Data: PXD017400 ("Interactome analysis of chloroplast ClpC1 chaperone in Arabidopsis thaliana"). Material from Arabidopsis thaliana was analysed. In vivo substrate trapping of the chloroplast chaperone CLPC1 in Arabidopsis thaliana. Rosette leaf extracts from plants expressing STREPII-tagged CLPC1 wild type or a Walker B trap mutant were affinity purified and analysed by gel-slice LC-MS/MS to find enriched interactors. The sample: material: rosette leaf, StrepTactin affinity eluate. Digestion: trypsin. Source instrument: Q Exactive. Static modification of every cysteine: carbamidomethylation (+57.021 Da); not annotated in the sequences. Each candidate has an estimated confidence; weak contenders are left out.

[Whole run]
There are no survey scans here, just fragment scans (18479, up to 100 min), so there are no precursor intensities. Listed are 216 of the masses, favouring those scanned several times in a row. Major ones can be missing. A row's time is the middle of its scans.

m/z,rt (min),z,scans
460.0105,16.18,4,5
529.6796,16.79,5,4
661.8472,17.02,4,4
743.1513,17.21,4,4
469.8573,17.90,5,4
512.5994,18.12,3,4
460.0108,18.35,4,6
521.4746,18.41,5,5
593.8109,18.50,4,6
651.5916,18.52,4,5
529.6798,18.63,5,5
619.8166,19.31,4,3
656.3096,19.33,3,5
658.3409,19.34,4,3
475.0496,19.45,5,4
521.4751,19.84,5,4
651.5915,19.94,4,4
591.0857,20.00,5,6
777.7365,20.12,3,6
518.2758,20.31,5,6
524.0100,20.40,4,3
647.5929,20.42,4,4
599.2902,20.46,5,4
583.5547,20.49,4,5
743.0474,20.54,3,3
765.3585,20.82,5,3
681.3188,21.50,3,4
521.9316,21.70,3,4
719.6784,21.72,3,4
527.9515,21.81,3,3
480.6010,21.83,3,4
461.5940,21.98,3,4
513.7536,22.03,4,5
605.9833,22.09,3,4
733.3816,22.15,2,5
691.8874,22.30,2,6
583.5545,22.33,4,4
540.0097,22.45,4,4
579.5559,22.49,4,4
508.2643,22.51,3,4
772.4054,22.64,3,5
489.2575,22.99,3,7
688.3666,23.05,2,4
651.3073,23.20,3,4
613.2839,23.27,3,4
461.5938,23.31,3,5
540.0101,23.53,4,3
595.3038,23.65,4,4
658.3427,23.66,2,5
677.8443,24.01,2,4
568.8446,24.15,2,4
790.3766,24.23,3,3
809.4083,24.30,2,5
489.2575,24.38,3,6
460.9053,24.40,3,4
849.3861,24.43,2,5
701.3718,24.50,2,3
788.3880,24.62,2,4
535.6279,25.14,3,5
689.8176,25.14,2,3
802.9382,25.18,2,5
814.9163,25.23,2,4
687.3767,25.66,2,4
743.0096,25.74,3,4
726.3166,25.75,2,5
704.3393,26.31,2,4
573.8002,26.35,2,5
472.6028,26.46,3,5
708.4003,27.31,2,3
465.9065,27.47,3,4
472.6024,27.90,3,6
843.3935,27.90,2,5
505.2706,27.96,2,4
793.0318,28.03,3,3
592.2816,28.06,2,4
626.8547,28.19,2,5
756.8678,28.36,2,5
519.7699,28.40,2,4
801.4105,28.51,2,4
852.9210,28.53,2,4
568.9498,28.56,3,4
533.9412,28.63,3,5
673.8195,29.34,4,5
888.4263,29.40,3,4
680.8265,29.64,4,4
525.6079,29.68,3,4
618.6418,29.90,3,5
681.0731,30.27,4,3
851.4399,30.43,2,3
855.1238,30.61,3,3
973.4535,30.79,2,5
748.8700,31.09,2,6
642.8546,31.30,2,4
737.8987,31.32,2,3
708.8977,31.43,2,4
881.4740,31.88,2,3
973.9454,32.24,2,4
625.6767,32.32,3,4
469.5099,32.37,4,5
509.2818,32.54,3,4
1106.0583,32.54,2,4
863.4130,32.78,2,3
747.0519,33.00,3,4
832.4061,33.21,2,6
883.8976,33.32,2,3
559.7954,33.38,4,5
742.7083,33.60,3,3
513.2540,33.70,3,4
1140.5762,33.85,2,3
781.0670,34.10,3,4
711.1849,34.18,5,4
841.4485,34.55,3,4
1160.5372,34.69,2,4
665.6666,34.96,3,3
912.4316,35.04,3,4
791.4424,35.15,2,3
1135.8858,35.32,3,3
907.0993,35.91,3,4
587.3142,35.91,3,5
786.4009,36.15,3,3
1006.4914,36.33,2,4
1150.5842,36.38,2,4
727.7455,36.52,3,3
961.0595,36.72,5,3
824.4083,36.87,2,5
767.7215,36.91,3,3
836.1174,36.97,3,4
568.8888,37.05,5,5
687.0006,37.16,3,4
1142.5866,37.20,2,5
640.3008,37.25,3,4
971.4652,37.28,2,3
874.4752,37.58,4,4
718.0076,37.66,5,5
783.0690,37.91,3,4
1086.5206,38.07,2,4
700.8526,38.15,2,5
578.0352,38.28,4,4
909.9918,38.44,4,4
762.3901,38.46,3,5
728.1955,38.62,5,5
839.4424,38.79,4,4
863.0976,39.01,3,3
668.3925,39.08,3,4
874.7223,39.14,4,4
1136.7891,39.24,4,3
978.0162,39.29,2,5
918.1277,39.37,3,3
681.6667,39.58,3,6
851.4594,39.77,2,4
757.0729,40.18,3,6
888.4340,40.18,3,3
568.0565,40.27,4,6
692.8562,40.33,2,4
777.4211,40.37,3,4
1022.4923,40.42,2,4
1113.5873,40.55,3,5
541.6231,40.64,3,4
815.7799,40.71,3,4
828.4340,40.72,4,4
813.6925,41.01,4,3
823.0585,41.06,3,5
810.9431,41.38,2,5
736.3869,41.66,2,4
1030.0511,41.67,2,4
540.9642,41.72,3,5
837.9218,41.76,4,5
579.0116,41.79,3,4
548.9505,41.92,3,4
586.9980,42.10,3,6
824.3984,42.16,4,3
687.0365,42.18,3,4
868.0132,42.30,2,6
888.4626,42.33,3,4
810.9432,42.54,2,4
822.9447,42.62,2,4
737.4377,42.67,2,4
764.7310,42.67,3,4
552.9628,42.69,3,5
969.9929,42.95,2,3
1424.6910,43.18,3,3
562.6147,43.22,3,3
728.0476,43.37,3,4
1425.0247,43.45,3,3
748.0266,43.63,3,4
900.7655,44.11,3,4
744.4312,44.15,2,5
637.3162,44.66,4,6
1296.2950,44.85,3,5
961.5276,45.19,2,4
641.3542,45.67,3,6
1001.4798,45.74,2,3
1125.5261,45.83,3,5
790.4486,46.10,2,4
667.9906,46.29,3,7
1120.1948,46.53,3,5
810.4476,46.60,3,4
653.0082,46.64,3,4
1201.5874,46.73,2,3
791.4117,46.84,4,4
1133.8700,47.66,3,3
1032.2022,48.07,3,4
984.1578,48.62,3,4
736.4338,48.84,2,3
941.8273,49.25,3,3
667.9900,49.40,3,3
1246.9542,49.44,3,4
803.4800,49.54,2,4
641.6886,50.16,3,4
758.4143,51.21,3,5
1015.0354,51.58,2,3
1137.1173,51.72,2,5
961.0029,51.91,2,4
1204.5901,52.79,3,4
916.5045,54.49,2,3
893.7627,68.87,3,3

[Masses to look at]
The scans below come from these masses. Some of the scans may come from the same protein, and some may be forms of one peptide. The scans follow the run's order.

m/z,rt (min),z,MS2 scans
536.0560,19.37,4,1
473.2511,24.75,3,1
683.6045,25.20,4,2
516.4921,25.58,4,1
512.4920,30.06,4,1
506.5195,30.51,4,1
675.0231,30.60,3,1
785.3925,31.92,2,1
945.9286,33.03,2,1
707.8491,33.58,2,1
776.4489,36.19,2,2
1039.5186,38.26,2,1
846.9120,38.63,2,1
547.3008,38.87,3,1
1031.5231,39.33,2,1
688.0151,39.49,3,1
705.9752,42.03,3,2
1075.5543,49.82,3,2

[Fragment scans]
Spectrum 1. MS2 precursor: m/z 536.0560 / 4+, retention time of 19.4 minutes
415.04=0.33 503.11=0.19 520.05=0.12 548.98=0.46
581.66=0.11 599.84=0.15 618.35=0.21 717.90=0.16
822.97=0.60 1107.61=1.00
What each peak is: y10 1107.61, y11(2+) +K 618.35, y13(2+) +AQ 717.90, y15(2+) +PI 822.97, y15(3+) 548.98
Likeliest peptide: TIAPNPIAQKPAAYRPPHAK 60%
From: Eukaryotic translation initiation factor 2A (At1g73180, Q9CAT3), if the peptide is right

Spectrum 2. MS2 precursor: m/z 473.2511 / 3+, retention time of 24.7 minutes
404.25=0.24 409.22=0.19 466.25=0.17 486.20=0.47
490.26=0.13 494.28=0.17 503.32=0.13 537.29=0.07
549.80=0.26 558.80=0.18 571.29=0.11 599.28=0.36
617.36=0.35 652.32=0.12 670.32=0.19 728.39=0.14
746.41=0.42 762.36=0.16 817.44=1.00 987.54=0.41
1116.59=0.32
What each peak is: y3 +KEK 404.25, y4 +V 503.32, y5 +N 617.36, y6 +E 746.41, y7 +A 817.44, y7(2+) 409.22, y9 +GI 987.54, y9(2+) 494.28, y10 +E 1116.59, y10(2+) 558.80, y6-H2O 728.39, y10-H2O(2+) 549.80
Likeliest peptide: MGIEGIAENVKEK 99%
From: Glutamate decarboxylase 2 (GAD2, Q42472)

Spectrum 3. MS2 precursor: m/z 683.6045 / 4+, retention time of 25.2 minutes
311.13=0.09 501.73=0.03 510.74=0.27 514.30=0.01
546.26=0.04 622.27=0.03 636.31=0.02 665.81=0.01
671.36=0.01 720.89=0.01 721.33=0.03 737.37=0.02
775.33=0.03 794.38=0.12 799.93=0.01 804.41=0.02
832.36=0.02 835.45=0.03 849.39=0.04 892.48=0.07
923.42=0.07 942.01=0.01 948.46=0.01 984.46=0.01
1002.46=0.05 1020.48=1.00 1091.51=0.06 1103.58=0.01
What each peak is: y4 622.27, y5 +V 721.33, y6 +Q 849.39, y7 +V 948.46, b5 514.30, b12(2+) 671.36, b13(2+) +V 720.89, b15(2+) +TG 799.93, b16(2+) +A 835.45, b17(2+) +N 892.48, b18(2+) +V 942.01, y6-NH3 832.36
Likeliest peptide: KAEGKPYDKPNIVTGANVQVCWEK 90%
From: Glutamate decarboxylase 2 (GAD2, Q42472)

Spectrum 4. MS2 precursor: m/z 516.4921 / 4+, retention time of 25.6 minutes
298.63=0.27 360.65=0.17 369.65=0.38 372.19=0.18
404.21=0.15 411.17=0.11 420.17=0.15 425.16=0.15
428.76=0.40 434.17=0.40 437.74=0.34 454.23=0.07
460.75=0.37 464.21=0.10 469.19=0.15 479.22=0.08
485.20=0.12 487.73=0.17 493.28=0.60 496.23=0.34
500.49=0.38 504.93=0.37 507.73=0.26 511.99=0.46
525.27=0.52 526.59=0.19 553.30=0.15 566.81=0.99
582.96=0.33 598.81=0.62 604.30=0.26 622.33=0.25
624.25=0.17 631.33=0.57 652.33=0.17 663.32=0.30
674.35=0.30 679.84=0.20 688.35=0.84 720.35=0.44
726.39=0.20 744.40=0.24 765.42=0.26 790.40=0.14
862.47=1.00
What each peak is: y6(2+) 404.21, y7(2+) +I 460.75, y8(2+) +E 525.27, y9(2+) +F 598.81, y10(2+) +E 663.32, y11(2+) +N 720.35, y14(3+) +SFH 604.30, b5 624.25, b6(2+) +N 369.65, b7(2+) +E 434.17, y7-CH4SO(2+) 428.76, y8-CH4SO(2+) 493.28, y9-CH4SO(2+) 566.81, y10-CH4SO(2+) 631.33, y11-CH4SO(2+) 688.35, b4-H2O 469.19, b6-H2O(2+) 360.65, b7-H2O(2+) 425.16, p-H2O(4+) 511.99
Likeliest peptide: DHSFHNEFEISEM[Oxidation]LRR 90%
From: Glutamate decarboxylase 2 (GAD2, Q42472)

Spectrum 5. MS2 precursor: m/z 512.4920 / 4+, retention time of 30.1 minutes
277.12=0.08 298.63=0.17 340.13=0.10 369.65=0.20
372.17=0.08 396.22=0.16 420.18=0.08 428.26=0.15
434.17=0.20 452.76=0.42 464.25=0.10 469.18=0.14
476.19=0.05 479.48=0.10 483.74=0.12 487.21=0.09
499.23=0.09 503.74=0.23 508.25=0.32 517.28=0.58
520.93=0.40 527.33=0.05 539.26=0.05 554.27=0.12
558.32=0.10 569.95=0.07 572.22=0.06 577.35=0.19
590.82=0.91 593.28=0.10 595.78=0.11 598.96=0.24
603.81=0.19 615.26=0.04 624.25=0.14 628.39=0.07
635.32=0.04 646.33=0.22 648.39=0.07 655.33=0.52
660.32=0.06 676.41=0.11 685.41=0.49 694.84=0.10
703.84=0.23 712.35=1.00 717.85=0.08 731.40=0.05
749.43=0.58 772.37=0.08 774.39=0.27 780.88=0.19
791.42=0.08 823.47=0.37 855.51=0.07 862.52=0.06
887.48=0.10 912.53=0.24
Against scan 4, the neutral mass is about 16.00 Da lighter. Shared peaks include that scan's b5, b6(2+) and b7(2+). Shifted by that mass, divided by the ion's charge: that scan's y6(2+) to 396.22, y7(2+) to 452.76, y8(2+) to 517.28, y9(2+) to 590.82, y10(2+) to 655.33.
What each peak is: y6 791.42, y6(2+) 396.22, y7(2+) +I 452.76, y8(2+) +E 517.28, y9(2+) +F 590.82, y10(2+) +E 655.33, y11(2+) +N 712.35, y12(2+) +H 780.88, y12(3+) 520.93, y13(3+) +F 569.95, y14(3+) +S 598.96, y15(4+) +H 483.74, b5 624.25, b6(2+) +N 369.65, b7(2+) +E 434.17, b9(2+) +FE 572.22, y4-NH3 558.32, y6-NH3 774.39, y7-NH3 887.48, y10-H2O(2+) 646.33, y11-NH3(2+) 703.84, y12-NH3(2+) 772.37, b4-H2O 469.18
Likeliest peptide: DHSFHNEFEISEMLRR 99%
From: Glutamate decarboxylase 2 (GAD2, Q42472)

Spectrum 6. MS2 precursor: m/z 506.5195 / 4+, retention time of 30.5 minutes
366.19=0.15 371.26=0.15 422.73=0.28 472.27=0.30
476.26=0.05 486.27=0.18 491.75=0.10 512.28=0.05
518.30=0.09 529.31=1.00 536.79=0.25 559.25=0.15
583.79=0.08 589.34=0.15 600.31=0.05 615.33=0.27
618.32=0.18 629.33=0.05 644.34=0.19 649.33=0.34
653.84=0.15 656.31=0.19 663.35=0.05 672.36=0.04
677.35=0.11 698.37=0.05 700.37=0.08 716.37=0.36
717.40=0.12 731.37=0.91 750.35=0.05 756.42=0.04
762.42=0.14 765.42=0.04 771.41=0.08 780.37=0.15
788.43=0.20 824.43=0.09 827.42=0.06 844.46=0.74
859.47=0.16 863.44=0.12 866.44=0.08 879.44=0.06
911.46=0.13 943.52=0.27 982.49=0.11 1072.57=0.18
What each peak is: y4 529.31, y5 +D 644.34, y6 +S 731.37, y6(2+) 366.19, y7 +L 844.46, y7(2+) 422.73, y8 +V 943.52, y8(2+) 472.27, y9 +E 1072.57, y9(2+) 536.79, y10(2+) +Y 618.32, y11(2+) +A 653.84, b4 518.30, b5 +A 589.34, b6 +Q 717.40, b7 +A 788.43, y4-NH3 512.28, b6-NH3 700.37, b7-NH3 771.41
Likeliest peptide: FKELAQAYEVLSDPEKR 99%
From: Chaperone protein dnaJ 3 (ATJ3, Q94AW8) (or a close relative)

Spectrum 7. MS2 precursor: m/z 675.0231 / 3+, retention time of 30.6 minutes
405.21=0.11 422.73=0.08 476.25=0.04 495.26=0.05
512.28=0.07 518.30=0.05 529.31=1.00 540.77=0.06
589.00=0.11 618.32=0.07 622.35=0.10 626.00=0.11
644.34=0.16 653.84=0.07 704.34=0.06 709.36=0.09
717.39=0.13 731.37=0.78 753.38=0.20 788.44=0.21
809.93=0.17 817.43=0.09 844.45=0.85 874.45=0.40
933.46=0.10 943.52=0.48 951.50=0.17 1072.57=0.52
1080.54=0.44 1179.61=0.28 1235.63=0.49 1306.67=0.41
The same neutral mass as scan 6, in a different charge state and at about the same time. Recurring here: scan 6's y5, y6, y7, y7(2+), y8, y9, y10(2+) and y11(2+).
What each peak is: y4 529.31, y5 +D 644.34, y6 +S 731.37, y7 +L 844.45, y7(2+) 422.73, y8 +V 943.52, y9 +E 1072.57, y10 +Y 1235.63, y10(2+) 618.32, y11 +A 1306.67, y11(2+) 653.84, y13(2+) +AQ 753.38, y14(2+) +L 809.93, y15(2+) +E 874.45, y16(3+) +K 626.00, b3 +FKE 405.21, b4 +L 518.30, b6 +AQ 717.39, b7 +A 788.44, b8 +Y 951.50, b8(2+) 476.25, b9 +E 1080.54, b9(2+) 540.77, b10 +V 1179.61, y4-NH3 512.28, y12-NH3(2+) 709.36
Likeliest peptide: FKELAQAYEVLSDPEKR 99%
From: Chaperone protein dnaJ 3 (ATJ3, Q94AW8) (or a close relative)

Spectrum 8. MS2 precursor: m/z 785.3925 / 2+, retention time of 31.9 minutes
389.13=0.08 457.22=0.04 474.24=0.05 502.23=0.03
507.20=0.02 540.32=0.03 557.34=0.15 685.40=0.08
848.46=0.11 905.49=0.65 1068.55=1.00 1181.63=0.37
What each peak is: y5 557.34, y6 +Q 685.40, y7 +Y 848.46, y8 +G 905.49, y9 +Y 1068.55, y10 +L 1181.63, b5 502.23, y5-NH3 540.32, a5 474.24
Likeliest peptide: AGEMLYGYQPLATR 90%
From: Allene oxide synthase, chloroplastic (CYP74A, Q96242)

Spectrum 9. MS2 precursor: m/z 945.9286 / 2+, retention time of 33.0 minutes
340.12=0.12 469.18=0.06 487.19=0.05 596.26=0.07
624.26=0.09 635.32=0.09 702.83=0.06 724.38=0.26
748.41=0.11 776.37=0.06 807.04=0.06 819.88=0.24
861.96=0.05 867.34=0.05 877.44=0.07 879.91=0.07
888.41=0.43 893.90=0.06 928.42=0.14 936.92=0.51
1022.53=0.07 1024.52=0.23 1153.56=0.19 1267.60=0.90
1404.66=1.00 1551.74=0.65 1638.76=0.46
Against scan 5, this peptide measures about 156.10 Da lighter. The peaks in common include that scan's b5. Shifted by that mass, divided by the ion's charge: scan 5's y6 to 635.32 (y5 here), y12(2+) to 702.83 (y11(2+) here).
What each peak is: y5 635.32, y6 +I 748.41, y7 +E 877.44, y8 +F 1024.52, y9 +E 1153.56, y10 +N 1267.60, y11 +H 1404.66, y11(2+) 702.83, y12 +F 1551.74, y12(2+) 776.37, y13 +S 1638.76, y13(2+) 819.88, y14(2+) +H 888.41, b3 +DHS 340.12, b4 +F 487.19, b5 +H 624.26, b7 +NE 867.34, y14-NH3(2+) 879.91, b4-H2O 469.18, a5 596.26, p-H2O(2+) 936.92
Likeliest peptide: DHSFHNEFEISEMLR 99%
From: Glutamate decarboxylase 2 (GAD2, Q42472)

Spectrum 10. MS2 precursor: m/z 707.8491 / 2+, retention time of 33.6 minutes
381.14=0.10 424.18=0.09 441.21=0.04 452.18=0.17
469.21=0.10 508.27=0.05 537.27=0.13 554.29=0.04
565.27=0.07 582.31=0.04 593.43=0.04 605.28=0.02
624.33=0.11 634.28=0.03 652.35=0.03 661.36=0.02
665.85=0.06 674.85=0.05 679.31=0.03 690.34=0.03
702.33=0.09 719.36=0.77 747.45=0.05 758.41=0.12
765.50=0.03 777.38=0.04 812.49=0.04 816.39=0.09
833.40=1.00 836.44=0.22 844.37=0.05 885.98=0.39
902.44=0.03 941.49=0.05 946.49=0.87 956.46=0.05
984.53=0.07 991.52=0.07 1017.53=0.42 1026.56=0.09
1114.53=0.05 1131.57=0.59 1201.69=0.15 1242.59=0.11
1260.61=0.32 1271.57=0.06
What each peak is: y5 719.36, y6 +N 833.40, y7 +I 946.49, y8 +A 1017.53, y9 +N 1131.57, y10 +E 1260.61, b5 469.21, y4-NH3 605.28, y5-NH3 702.33, b4-NH3 381.14, b5-NH3 452.18, b6-NH3 565.27
Likeliest peptide: GPENAINPNWFR 99%
From: Fumarylacetoacetase (FAH, Q8RW90)

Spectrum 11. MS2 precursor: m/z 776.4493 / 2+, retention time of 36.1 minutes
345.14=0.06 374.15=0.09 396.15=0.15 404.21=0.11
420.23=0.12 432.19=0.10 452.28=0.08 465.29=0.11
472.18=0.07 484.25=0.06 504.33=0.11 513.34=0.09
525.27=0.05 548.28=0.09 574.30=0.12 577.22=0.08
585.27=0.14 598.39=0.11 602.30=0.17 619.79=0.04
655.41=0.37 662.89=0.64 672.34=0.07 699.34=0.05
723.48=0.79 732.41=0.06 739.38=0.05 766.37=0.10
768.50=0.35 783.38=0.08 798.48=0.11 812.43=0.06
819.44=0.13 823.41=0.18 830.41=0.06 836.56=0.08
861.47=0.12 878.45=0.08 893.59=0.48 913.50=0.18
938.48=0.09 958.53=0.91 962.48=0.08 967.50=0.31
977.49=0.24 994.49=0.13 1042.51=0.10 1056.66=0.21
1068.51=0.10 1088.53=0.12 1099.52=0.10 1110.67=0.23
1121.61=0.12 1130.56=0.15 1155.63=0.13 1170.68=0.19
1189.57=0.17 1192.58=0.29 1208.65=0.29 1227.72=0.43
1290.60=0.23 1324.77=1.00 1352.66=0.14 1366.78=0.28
What each peak is: y5 513.34, y7 +PI 723.48, y8 +L 836.56, y9 +G 893.59, y10 +Y 1056.66, y11 +N 1170.68, y12 +G 1227.72, y13 +P 1324.77, y13(2+) 662.89, b11-NH3 1121.61, PGNYGL internal 602.30
Likeliest peptide: NIPGNYGLPIVGPIK 99%
From: Allene oxide synthase, chloroplastic (CYP74A, Q96242)

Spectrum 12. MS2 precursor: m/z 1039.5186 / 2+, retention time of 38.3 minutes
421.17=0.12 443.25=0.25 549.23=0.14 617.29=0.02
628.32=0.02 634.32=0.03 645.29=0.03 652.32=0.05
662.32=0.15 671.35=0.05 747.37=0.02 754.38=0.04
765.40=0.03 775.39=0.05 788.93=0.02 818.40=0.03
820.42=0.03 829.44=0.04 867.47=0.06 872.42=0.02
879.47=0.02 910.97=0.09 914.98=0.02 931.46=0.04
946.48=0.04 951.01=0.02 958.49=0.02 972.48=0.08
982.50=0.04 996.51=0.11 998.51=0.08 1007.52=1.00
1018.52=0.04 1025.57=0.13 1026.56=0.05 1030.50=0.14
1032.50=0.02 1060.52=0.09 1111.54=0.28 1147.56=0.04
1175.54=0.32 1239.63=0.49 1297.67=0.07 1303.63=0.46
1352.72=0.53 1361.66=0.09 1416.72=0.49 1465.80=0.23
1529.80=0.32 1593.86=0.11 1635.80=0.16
What each peak is: y6 671.35, y7 +M[Oxidation] 818.40, y8 +L 931.46, y9 +E 1060.52, y10 +D 1175.54, y11 +K 1303.63, y11(2+) 652.32, y12 +I 1416.72, y13 +I 1529.80, y13(2+) 765.40, y14(2+) +Q 829.44, y15(2+) +Y 910.97, y16(2+) +A 946.48, b4 421.17, b5 +Q 549.23, b6 +I 662.32, b7 +I 775.39, b9 +KD 1018.52, b10 +E 1147.56, b14 1635.80, y7-CH4SO 754.38, y8-CH4SO 867.47, y9-CH4SO 996.51, y10-CH4SO 1111.54, y11-CH4SO 1239.63, y12-CH4SO 1352.72, y13-CH4SO 1465.80, y14-CH4SO 1593.86, y14-H2O(2+) 820.42, b6-NH3 645.29, a6 634.32, p-CH4SO(2+) 1007.52, p-H2O(2+) 1030.50
Likeliest peptide: DAAYQIIKDELM[Oxidation]LDGNPR 99%
From: Glutamate decarboxylase 2 (GAD2, Q42472)

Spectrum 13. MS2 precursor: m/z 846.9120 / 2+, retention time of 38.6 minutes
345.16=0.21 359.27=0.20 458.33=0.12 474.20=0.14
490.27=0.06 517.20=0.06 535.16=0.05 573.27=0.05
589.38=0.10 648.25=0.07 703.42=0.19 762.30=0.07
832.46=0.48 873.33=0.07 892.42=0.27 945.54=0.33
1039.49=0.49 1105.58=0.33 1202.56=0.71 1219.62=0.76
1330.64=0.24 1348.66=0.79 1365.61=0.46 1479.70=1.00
What each peak is: y4 458.33, y5 +M 589.38, y6 +N 703.42, y7 +E 832.46, y8 +I 945.54, y9 +C 1105.58, y10 +N 1219.62, y11 +E 1348.66, y12 +M 1479.70, y11-H2O 1330.64, MENC internal 535.16
Likeliest peptide: NVMENCIENMVVLK 99%
From: Glutamate decarboxylase 2 (GAD2, Q42472)
Probable co-eluting peptide: ALAAYYFGSEEAMIR (2+), giving y8 892.42, y9 1039.49, y10 1202.56, y11 1365.61

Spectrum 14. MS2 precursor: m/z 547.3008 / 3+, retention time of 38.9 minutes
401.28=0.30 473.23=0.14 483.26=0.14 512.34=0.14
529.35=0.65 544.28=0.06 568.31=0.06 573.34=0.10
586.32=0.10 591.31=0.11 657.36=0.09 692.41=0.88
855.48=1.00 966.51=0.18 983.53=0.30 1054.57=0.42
What each peak is: y4 529.35, y5 +Y 692.41, y6 +Y 855.48, y7 +Q 983.53, y8 +A 1054.57, b5 473.23, b6 +I 586.32, b7 +A 657.36, y7-NH3 966.51, b6-H2O 568.31
Likeliest peptide: GSSQIIAQYYQLIR 90%
From: Glutamate decarboxylase 2 (GAD2, Q42472)

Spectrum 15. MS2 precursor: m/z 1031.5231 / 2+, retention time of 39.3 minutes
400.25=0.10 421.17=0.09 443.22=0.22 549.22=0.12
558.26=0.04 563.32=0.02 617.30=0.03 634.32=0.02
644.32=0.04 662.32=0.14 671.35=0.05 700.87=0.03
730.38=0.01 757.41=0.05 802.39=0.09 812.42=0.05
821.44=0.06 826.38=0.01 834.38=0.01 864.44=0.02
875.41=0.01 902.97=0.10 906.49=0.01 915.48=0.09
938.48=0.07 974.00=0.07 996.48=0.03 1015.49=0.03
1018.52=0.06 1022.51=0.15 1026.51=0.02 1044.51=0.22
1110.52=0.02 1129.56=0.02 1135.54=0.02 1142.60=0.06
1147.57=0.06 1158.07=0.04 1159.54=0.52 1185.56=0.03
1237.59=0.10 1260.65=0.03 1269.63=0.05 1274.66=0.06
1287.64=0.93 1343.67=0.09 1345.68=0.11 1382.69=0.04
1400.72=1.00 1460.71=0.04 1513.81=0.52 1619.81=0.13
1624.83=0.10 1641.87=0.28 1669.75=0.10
Compared with scan 12, this peptide measures about 15.99 Da lighter. The peaks in common include scan 12's b4, b6, b9, b10 and y6. Moved by the same mass: that scan's b14 to 1619.81, y7 to 802.39, y8 to 915.48, y9 to 1044.51, y10 to 1159.54.
What each peak is: y5 558.26, y6 +L 671.35, y7 +M 802.39, y8 +L 915.48, y9 +E 1044.51, y10 +D 1159.54, y11 +K 1287.64, y11(2+) 644.32, y12 +I 1400.72, y12(2+) 700.87, y13 +I 1513.81, y13(2+) 757.41, y14 +Q 1641.87, y14(2+) 821.44, y15(2+) +Y 902.97, y16(2+) +A 938.48, y17(2+) +A 974.00, b4 421.17, b6 +QI 662.32, b9 +IKD 1018.52, b10 +E 1147.57, b11 +L 1260.65, b14 +MLD 1619.81, y9-H2O 1026.51, y11-H2O 1269.63, y14-NH3 1624.83, y14-H2O(2+) 812.42, b10-H2O 1129.56, a6 634.32, p-H2O(2+) 1022.51
Likeliest peptide: DAAYQIIKDELMLDGNPR 99%
From: Glutamate decarboxylase 2 (GAD2, Q42472)

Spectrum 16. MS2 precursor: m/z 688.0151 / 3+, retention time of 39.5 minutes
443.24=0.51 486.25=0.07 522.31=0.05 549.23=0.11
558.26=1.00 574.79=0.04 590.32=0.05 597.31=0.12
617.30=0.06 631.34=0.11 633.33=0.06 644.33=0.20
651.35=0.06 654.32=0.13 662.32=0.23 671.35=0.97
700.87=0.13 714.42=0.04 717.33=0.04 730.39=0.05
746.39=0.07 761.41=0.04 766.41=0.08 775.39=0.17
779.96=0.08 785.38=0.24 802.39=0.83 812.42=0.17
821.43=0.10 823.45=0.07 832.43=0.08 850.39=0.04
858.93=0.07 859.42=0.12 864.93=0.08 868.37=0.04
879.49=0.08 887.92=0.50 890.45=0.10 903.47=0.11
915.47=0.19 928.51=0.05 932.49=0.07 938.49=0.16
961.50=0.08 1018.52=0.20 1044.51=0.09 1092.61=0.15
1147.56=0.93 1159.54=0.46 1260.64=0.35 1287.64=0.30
The same neutral mass as scan 15, at another charge and at about the same time. Recurring here: that scan's y7, y8, y9, y10, y11, y12(2+), y14(2+) and y16(2+).
What each peak is: y4 443.24, y5 +D 558.26, y6 +L 671.35, y7 +M 802.39, y8 +L 915.47, y9 +E 1044.51, y10 +D 1159.54, y11 +K 1287.64, y11(2+) 644.33, y12(2+) +I 700.87, y14(2+) +QI 821.43, y16(2+) +AY 938.49, b5 549.23, b6 +I 662.32, b7 +I 775.39, b9 +KD 1018.52, b10 +E 1147.56, b11 +L 1260.64, y6-NH3 654.32, y7-NH3 785.38, y14-H2O(2+) 812.42, IKDE internal 486.25
Likeliest peptide: DAAYQIIKDELMLDGNPR 99%
From: Glutamate decarboxylase 2 (GAD2, Q42472)

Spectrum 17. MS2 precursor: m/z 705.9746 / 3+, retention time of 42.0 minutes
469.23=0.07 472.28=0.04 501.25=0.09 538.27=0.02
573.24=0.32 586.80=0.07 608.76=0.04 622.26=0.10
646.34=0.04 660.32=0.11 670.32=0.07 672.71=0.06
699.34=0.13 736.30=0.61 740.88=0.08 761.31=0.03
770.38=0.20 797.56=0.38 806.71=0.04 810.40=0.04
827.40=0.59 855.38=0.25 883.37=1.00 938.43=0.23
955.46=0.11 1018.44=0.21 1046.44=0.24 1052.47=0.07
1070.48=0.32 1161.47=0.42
What each peak is: y5 699.34, y6 +A 770.38, y7 +G 827.40, y8 +Q 955.46, y9 +D 1070.48, b4 573.24, b5 +Y 736.30, b6 +F 883.37, b7 +Y 1046.44, b8 +D 1161.47, y8-NH3 938.43, y8-H2O(2+) 469.23, y9-H2O 1052.47, y10-NH3(2+) 608.76, a6 855.38, a7 1018.44
Likeliest peptide: DRWDYFYDQGAEEFFK 99%
From: Allene oxide synthase, chloroplastic (CYP74A, Q96242)

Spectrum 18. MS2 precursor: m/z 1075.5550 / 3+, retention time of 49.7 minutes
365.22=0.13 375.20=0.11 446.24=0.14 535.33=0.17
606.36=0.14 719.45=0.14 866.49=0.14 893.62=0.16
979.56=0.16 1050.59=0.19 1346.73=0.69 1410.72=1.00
What each peak is: y3 +AFK 365.22, y5 +GL 535.33, y6 +A 606.36, y7 +L 719.45, y8 +M[Oxidation] 866.49, y9 +I 979.56, y10 +A 1050.59, y14 1410.72, b3 +LFN 375.20, b4 +A 446.24, y14-CH4SO 1346.73
Likeliest peptide: LFNAPLEESETAVGVGTVGSSEAIM[Oxidation]LAGLAFK 90%
From: Glutamate decarboxylase 2 (GAD2, Q42472)

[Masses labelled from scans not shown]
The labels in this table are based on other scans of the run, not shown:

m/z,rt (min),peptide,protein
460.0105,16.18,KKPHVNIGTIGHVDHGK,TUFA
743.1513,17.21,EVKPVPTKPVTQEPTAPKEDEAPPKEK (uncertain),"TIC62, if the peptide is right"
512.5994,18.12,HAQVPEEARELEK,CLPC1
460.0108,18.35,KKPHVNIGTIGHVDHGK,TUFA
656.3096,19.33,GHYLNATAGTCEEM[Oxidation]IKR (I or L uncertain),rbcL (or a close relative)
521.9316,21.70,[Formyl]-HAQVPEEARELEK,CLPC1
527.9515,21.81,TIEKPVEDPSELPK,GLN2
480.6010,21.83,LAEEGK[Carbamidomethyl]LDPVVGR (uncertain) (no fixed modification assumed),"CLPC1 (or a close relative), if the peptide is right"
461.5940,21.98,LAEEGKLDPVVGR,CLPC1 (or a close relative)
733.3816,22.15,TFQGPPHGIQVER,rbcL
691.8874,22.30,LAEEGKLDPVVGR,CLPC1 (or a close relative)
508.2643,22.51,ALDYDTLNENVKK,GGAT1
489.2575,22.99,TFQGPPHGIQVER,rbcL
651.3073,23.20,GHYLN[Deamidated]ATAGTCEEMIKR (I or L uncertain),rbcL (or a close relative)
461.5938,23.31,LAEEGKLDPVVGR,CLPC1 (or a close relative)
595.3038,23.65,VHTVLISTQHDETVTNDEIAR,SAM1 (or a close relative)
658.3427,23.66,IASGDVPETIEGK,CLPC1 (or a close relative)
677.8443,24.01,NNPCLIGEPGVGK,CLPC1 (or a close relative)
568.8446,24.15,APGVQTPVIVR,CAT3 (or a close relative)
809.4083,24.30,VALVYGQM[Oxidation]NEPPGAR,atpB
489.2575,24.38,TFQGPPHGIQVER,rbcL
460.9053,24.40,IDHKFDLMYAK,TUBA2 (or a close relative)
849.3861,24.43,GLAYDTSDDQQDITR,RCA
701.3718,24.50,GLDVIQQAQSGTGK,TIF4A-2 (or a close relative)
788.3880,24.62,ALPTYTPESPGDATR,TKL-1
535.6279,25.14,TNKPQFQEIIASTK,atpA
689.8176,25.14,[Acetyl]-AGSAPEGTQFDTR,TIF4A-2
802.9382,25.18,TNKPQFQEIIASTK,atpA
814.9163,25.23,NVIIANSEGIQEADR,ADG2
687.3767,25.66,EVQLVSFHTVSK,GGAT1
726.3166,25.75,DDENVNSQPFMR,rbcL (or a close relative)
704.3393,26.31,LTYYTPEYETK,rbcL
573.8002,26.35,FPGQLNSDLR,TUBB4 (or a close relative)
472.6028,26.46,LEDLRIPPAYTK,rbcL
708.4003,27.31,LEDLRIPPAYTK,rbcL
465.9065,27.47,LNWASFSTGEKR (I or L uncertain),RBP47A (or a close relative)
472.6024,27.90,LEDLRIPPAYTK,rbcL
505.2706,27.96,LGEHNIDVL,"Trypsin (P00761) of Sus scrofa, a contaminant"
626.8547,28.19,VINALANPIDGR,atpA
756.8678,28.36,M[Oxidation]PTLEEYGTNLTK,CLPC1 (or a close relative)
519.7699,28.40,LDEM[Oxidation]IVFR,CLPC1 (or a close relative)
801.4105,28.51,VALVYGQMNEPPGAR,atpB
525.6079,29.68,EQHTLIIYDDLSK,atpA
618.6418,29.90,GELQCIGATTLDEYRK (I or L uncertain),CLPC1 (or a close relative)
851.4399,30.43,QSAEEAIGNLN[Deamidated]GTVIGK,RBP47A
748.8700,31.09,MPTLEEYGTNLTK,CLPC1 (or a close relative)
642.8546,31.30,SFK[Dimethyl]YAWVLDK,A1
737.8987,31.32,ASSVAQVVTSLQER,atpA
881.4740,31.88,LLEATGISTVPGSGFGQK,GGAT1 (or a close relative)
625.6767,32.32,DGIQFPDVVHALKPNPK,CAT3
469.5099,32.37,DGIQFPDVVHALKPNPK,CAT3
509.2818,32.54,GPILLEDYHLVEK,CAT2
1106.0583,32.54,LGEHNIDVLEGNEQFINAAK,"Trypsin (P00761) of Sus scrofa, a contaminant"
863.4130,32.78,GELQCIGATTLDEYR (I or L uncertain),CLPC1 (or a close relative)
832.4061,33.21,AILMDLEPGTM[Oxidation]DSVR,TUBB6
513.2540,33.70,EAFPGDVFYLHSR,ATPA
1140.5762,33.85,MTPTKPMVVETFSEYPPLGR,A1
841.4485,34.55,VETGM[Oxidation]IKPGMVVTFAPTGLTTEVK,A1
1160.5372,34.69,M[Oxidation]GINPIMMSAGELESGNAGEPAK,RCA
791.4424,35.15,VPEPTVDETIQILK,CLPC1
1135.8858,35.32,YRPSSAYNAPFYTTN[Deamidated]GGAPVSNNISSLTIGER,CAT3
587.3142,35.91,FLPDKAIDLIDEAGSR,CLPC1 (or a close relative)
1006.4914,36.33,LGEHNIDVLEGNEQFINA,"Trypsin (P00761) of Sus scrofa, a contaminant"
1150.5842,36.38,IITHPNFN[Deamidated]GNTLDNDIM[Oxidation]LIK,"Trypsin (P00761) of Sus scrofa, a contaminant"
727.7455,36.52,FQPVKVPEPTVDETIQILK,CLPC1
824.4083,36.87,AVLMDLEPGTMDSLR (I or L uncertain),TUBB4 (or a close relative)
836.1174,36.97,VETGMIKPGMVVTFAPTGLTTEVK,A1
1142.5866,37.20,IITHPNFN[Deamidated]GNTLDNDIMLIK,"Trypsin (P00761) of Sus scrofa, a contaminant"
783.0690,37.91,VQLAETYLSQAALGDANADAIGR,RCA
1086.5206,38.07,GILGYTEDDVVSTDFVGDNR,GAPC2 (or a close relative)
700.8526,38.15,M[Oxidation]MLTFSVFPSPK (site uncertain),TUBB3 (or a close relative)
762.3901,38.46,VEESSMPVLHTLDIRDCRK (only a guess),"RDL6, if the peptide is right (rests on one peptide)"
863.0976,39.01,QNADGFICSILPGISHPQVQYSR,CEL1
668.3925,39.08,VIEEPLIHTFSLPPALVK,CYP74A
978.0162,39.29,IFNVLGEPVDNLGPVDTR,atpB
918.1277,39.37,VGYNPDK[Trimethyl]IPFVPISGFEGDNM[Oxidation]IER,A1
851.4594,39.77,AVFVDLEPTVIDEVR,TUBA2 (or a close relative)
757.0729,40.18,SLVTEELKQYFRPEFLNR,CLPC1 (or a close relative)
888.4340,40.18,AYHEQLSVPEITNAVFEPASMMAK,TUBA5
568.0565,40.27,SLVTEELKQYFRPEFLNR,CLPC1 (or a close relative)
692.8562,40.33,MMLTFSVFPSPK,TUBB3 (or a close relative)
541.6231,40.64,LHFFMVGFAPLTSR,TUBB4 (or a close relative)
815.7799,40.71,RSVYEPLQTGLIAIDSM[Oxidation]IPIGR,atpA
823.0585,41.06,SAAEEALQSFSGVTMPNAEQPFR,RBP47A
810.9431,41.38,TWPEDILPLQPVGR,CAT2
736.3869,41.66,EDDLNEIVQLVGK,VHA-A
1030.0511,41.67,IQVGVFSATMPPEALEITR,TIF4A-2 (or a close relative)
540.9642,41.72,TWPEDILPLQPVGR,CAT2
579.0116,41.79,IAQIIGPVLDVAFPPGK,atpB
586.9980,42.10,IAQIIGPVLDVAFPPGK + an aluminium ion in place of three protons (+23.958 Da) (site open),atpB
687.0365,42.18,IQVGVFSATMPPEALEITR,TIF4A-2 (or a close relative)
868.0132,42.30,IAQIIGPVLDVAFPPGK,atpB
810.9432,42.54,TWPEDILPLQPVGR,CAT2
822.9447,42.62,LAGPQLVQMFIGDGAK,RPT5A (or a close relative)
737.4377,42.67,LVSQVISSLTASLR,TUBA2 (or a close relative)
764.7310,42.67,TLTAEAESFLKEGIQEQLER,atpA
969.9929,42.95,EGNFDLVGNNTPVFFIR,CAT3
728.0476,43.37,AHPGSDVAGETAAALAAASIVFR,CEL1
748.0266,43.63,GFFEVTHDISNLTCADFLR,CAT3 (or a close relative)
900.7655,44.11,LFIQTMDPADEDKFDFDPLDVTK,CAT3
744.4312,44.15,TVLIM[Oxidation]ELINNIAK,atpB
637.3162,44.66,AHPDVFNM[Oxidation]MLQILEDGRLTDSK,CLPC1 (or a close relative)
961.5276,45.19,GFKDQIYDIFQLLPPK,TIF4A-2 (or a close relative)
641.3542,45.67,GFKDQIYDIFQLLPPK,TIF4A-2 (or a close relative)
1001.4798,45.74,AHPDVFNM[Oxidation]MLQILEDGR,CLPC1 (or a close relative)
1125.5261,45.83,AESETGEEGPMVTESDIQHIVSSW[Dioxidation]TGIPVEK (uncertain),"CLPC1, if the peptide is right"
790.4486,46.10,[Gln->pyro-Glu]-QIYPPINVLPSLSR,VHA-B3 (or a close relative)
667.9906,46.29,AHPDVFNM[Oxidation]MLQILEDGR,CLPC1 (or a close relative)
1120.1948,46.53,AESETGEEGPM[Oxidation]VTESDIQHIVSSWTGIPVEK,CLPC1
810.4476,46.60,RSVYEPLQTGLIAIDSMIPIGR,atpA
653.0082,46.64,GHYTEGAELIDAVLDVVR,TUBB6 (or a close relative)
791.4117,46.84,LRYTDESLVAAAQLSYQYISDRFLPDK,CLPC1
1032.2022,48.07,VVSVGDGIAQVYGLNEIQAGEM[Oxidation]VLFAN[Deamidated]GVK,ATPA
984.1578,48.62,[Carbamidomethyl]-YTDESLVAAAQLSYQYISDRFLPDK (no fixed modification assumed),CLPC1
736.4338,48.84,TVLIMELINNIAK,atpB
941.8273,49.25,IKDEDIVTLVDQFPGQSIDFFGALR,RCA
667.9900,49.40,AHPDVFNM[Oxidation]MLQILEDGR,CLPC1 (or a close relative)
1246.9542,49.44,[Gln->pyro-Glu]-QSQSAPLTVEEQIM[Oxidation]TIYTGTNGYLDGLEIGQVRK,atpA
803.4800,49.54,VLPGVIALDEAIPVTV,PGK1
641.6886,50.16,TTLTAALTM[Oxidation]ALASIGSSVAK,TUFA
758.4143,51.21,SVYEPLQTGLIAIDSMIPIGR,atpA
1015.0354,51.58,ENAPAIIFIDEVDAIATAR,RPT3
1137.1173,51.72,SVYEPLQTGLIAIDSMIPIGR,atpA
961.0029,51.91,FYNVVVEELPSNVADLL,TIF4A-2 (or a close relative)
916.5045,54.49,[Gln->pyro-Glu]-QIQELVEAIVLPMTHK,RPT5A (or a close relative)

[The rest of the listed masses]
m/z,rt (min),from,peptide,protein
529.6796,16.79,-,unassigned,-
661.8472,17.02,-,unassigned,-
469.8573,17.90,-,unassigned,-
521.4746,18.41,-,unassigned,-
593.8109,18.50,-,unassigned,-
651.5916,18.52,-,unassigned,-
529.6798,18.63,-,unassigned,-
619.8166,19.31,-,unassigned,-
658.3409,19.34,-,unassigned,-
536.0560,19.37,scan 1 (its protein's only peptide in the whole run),TIAPNPIAQKPAAYRPPHAK (uncertain),"Eukaryotic translation initiation factor 2A (Q9CAT3), if the peptide is right (rests on one peptide)"
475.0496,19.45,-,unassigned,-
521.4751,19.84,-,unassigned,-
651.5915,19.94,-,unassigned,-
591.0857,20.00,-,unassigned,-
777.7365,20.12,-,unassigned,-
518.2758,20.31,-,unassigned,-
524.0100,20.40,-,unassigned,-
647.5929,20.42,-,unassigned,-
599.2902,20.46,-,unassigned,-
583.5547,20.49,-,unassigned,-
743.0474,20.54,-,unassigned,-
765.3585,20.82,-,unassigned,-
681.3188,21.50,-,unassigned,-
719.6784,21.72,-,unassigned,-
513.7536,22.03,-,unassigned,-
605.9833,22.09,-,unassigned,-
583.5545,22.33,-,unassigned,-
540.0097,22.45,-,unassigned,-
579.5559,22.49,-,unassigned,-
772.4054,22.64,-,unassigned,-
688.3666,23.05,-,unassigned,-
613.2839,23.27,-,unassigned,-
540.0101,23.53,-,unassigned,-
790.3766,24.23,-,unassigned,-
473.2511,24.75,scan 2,MGIEGIAENVKEK,GAD2
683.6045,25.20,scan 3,KAEGKPYDKPNIVTGANVQVCWEK,GAD2
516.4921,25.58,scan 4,DHSFHNEFEISEM[Oxidation]LRR,GAD2
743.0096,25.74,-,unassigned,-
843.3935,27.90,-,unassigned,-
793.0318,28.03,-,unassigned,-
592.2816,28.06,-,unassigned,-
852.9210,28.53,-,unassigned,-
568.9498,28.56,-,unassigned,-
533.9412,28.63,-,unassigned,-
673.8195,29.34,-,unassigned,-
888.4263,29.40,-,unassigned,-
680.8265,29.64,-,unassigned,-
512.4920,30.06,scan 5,DHSFHNEFEISEMLRR,GAD2
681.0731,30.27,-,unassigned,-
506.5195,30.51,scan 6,FKELAQAYEVLSDPEKR,ATJ3 (or a close relative)
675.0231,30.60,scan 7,FKELAQAYEVLSDPEKR,ATJ3 (or a close relative)
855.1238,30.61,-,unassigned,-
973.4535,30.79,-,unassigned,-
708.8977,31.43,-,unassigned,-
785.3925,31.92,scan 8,AGEMLYGYQPLATR,CYP74A
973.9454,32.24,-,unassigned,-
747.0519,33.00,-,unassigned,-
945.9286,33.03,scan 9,DHSFHNEFEISEMLR,GAD2
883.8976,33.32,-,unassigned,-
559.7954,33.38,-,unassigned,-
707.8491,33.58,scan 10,GPENAINPNWFR,FAH
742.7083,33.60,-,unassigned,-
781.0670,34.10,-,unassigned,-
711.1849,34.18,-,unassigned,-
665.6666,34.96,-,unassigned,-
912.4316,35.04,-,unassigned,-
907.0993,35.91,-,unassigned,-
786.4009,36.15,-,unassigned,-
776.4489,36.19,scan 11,NIPGNYGLPIVGPIK,CYP74A
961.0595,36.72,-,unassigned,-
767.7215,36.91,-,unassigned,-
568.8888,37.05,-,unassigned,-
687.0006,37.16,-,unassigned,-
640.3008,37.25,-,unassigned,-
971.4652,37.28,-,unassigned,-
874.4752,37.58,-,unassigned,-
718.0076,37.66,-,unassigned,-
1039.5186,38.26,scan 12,DAAYQIIKDELM[Oxidation]LDGNPR,GAD2
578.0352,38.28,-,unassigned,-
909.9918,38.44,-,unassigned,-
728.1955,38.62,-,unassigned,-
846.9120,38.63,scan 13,NVMENCIENMVVLK,GAD2
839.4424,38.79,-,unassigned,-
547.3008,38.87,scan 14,GSSQIIAQYYQLIR,GAD2
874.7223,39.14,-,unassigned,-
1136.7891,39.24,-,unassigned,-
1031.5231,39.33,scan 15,DAAYQIIKDELMLDGNPR,GAD2
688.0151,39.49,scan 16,DAAYQIIKDELMLDGNPR,GAD2
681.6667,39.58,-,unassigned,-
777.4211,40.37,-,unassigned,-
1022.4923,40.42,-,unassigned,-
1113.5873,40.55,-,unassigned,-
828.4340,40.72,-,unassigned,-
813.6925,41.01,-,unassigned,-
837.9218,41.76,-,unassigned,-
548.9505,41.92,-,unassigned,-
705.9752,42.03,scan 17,DRWDYFYDQGAEEFFK,CYP74A
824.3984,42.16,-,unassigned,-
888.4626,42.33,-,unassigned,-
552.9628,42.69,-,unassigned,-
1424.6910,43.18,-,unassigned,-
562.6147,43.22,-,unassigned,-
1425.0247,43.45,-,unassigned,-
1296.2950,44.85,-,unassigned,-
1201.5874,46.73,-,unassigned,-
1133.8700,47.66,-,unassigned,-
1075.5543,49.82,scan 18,LFNAPLEESETAVGVGTVGSSEAIM[Oxidation]LAGLAFK,GAD2
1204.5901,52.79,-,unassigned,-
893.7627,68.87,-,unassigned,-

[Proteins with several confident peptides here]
- Scans 2, 3, 4, 5, 9, 12, 13, 14, 15, 16 and 18: 8 peptides of Glutamate decarboxylase 2 (GAD2, Q42472). These scans cover residues 39-56, 106-137, 145-168, 320-333, 341-354, 381-396 and 454-466 of its 494 residues.
- Scans 8, 11 and 17: 3 peptides of Allene oxide synthase, chloroplastic (CYP74A, Q96242). These scans cover residues 56-86 and 412-425 of its 518 residues.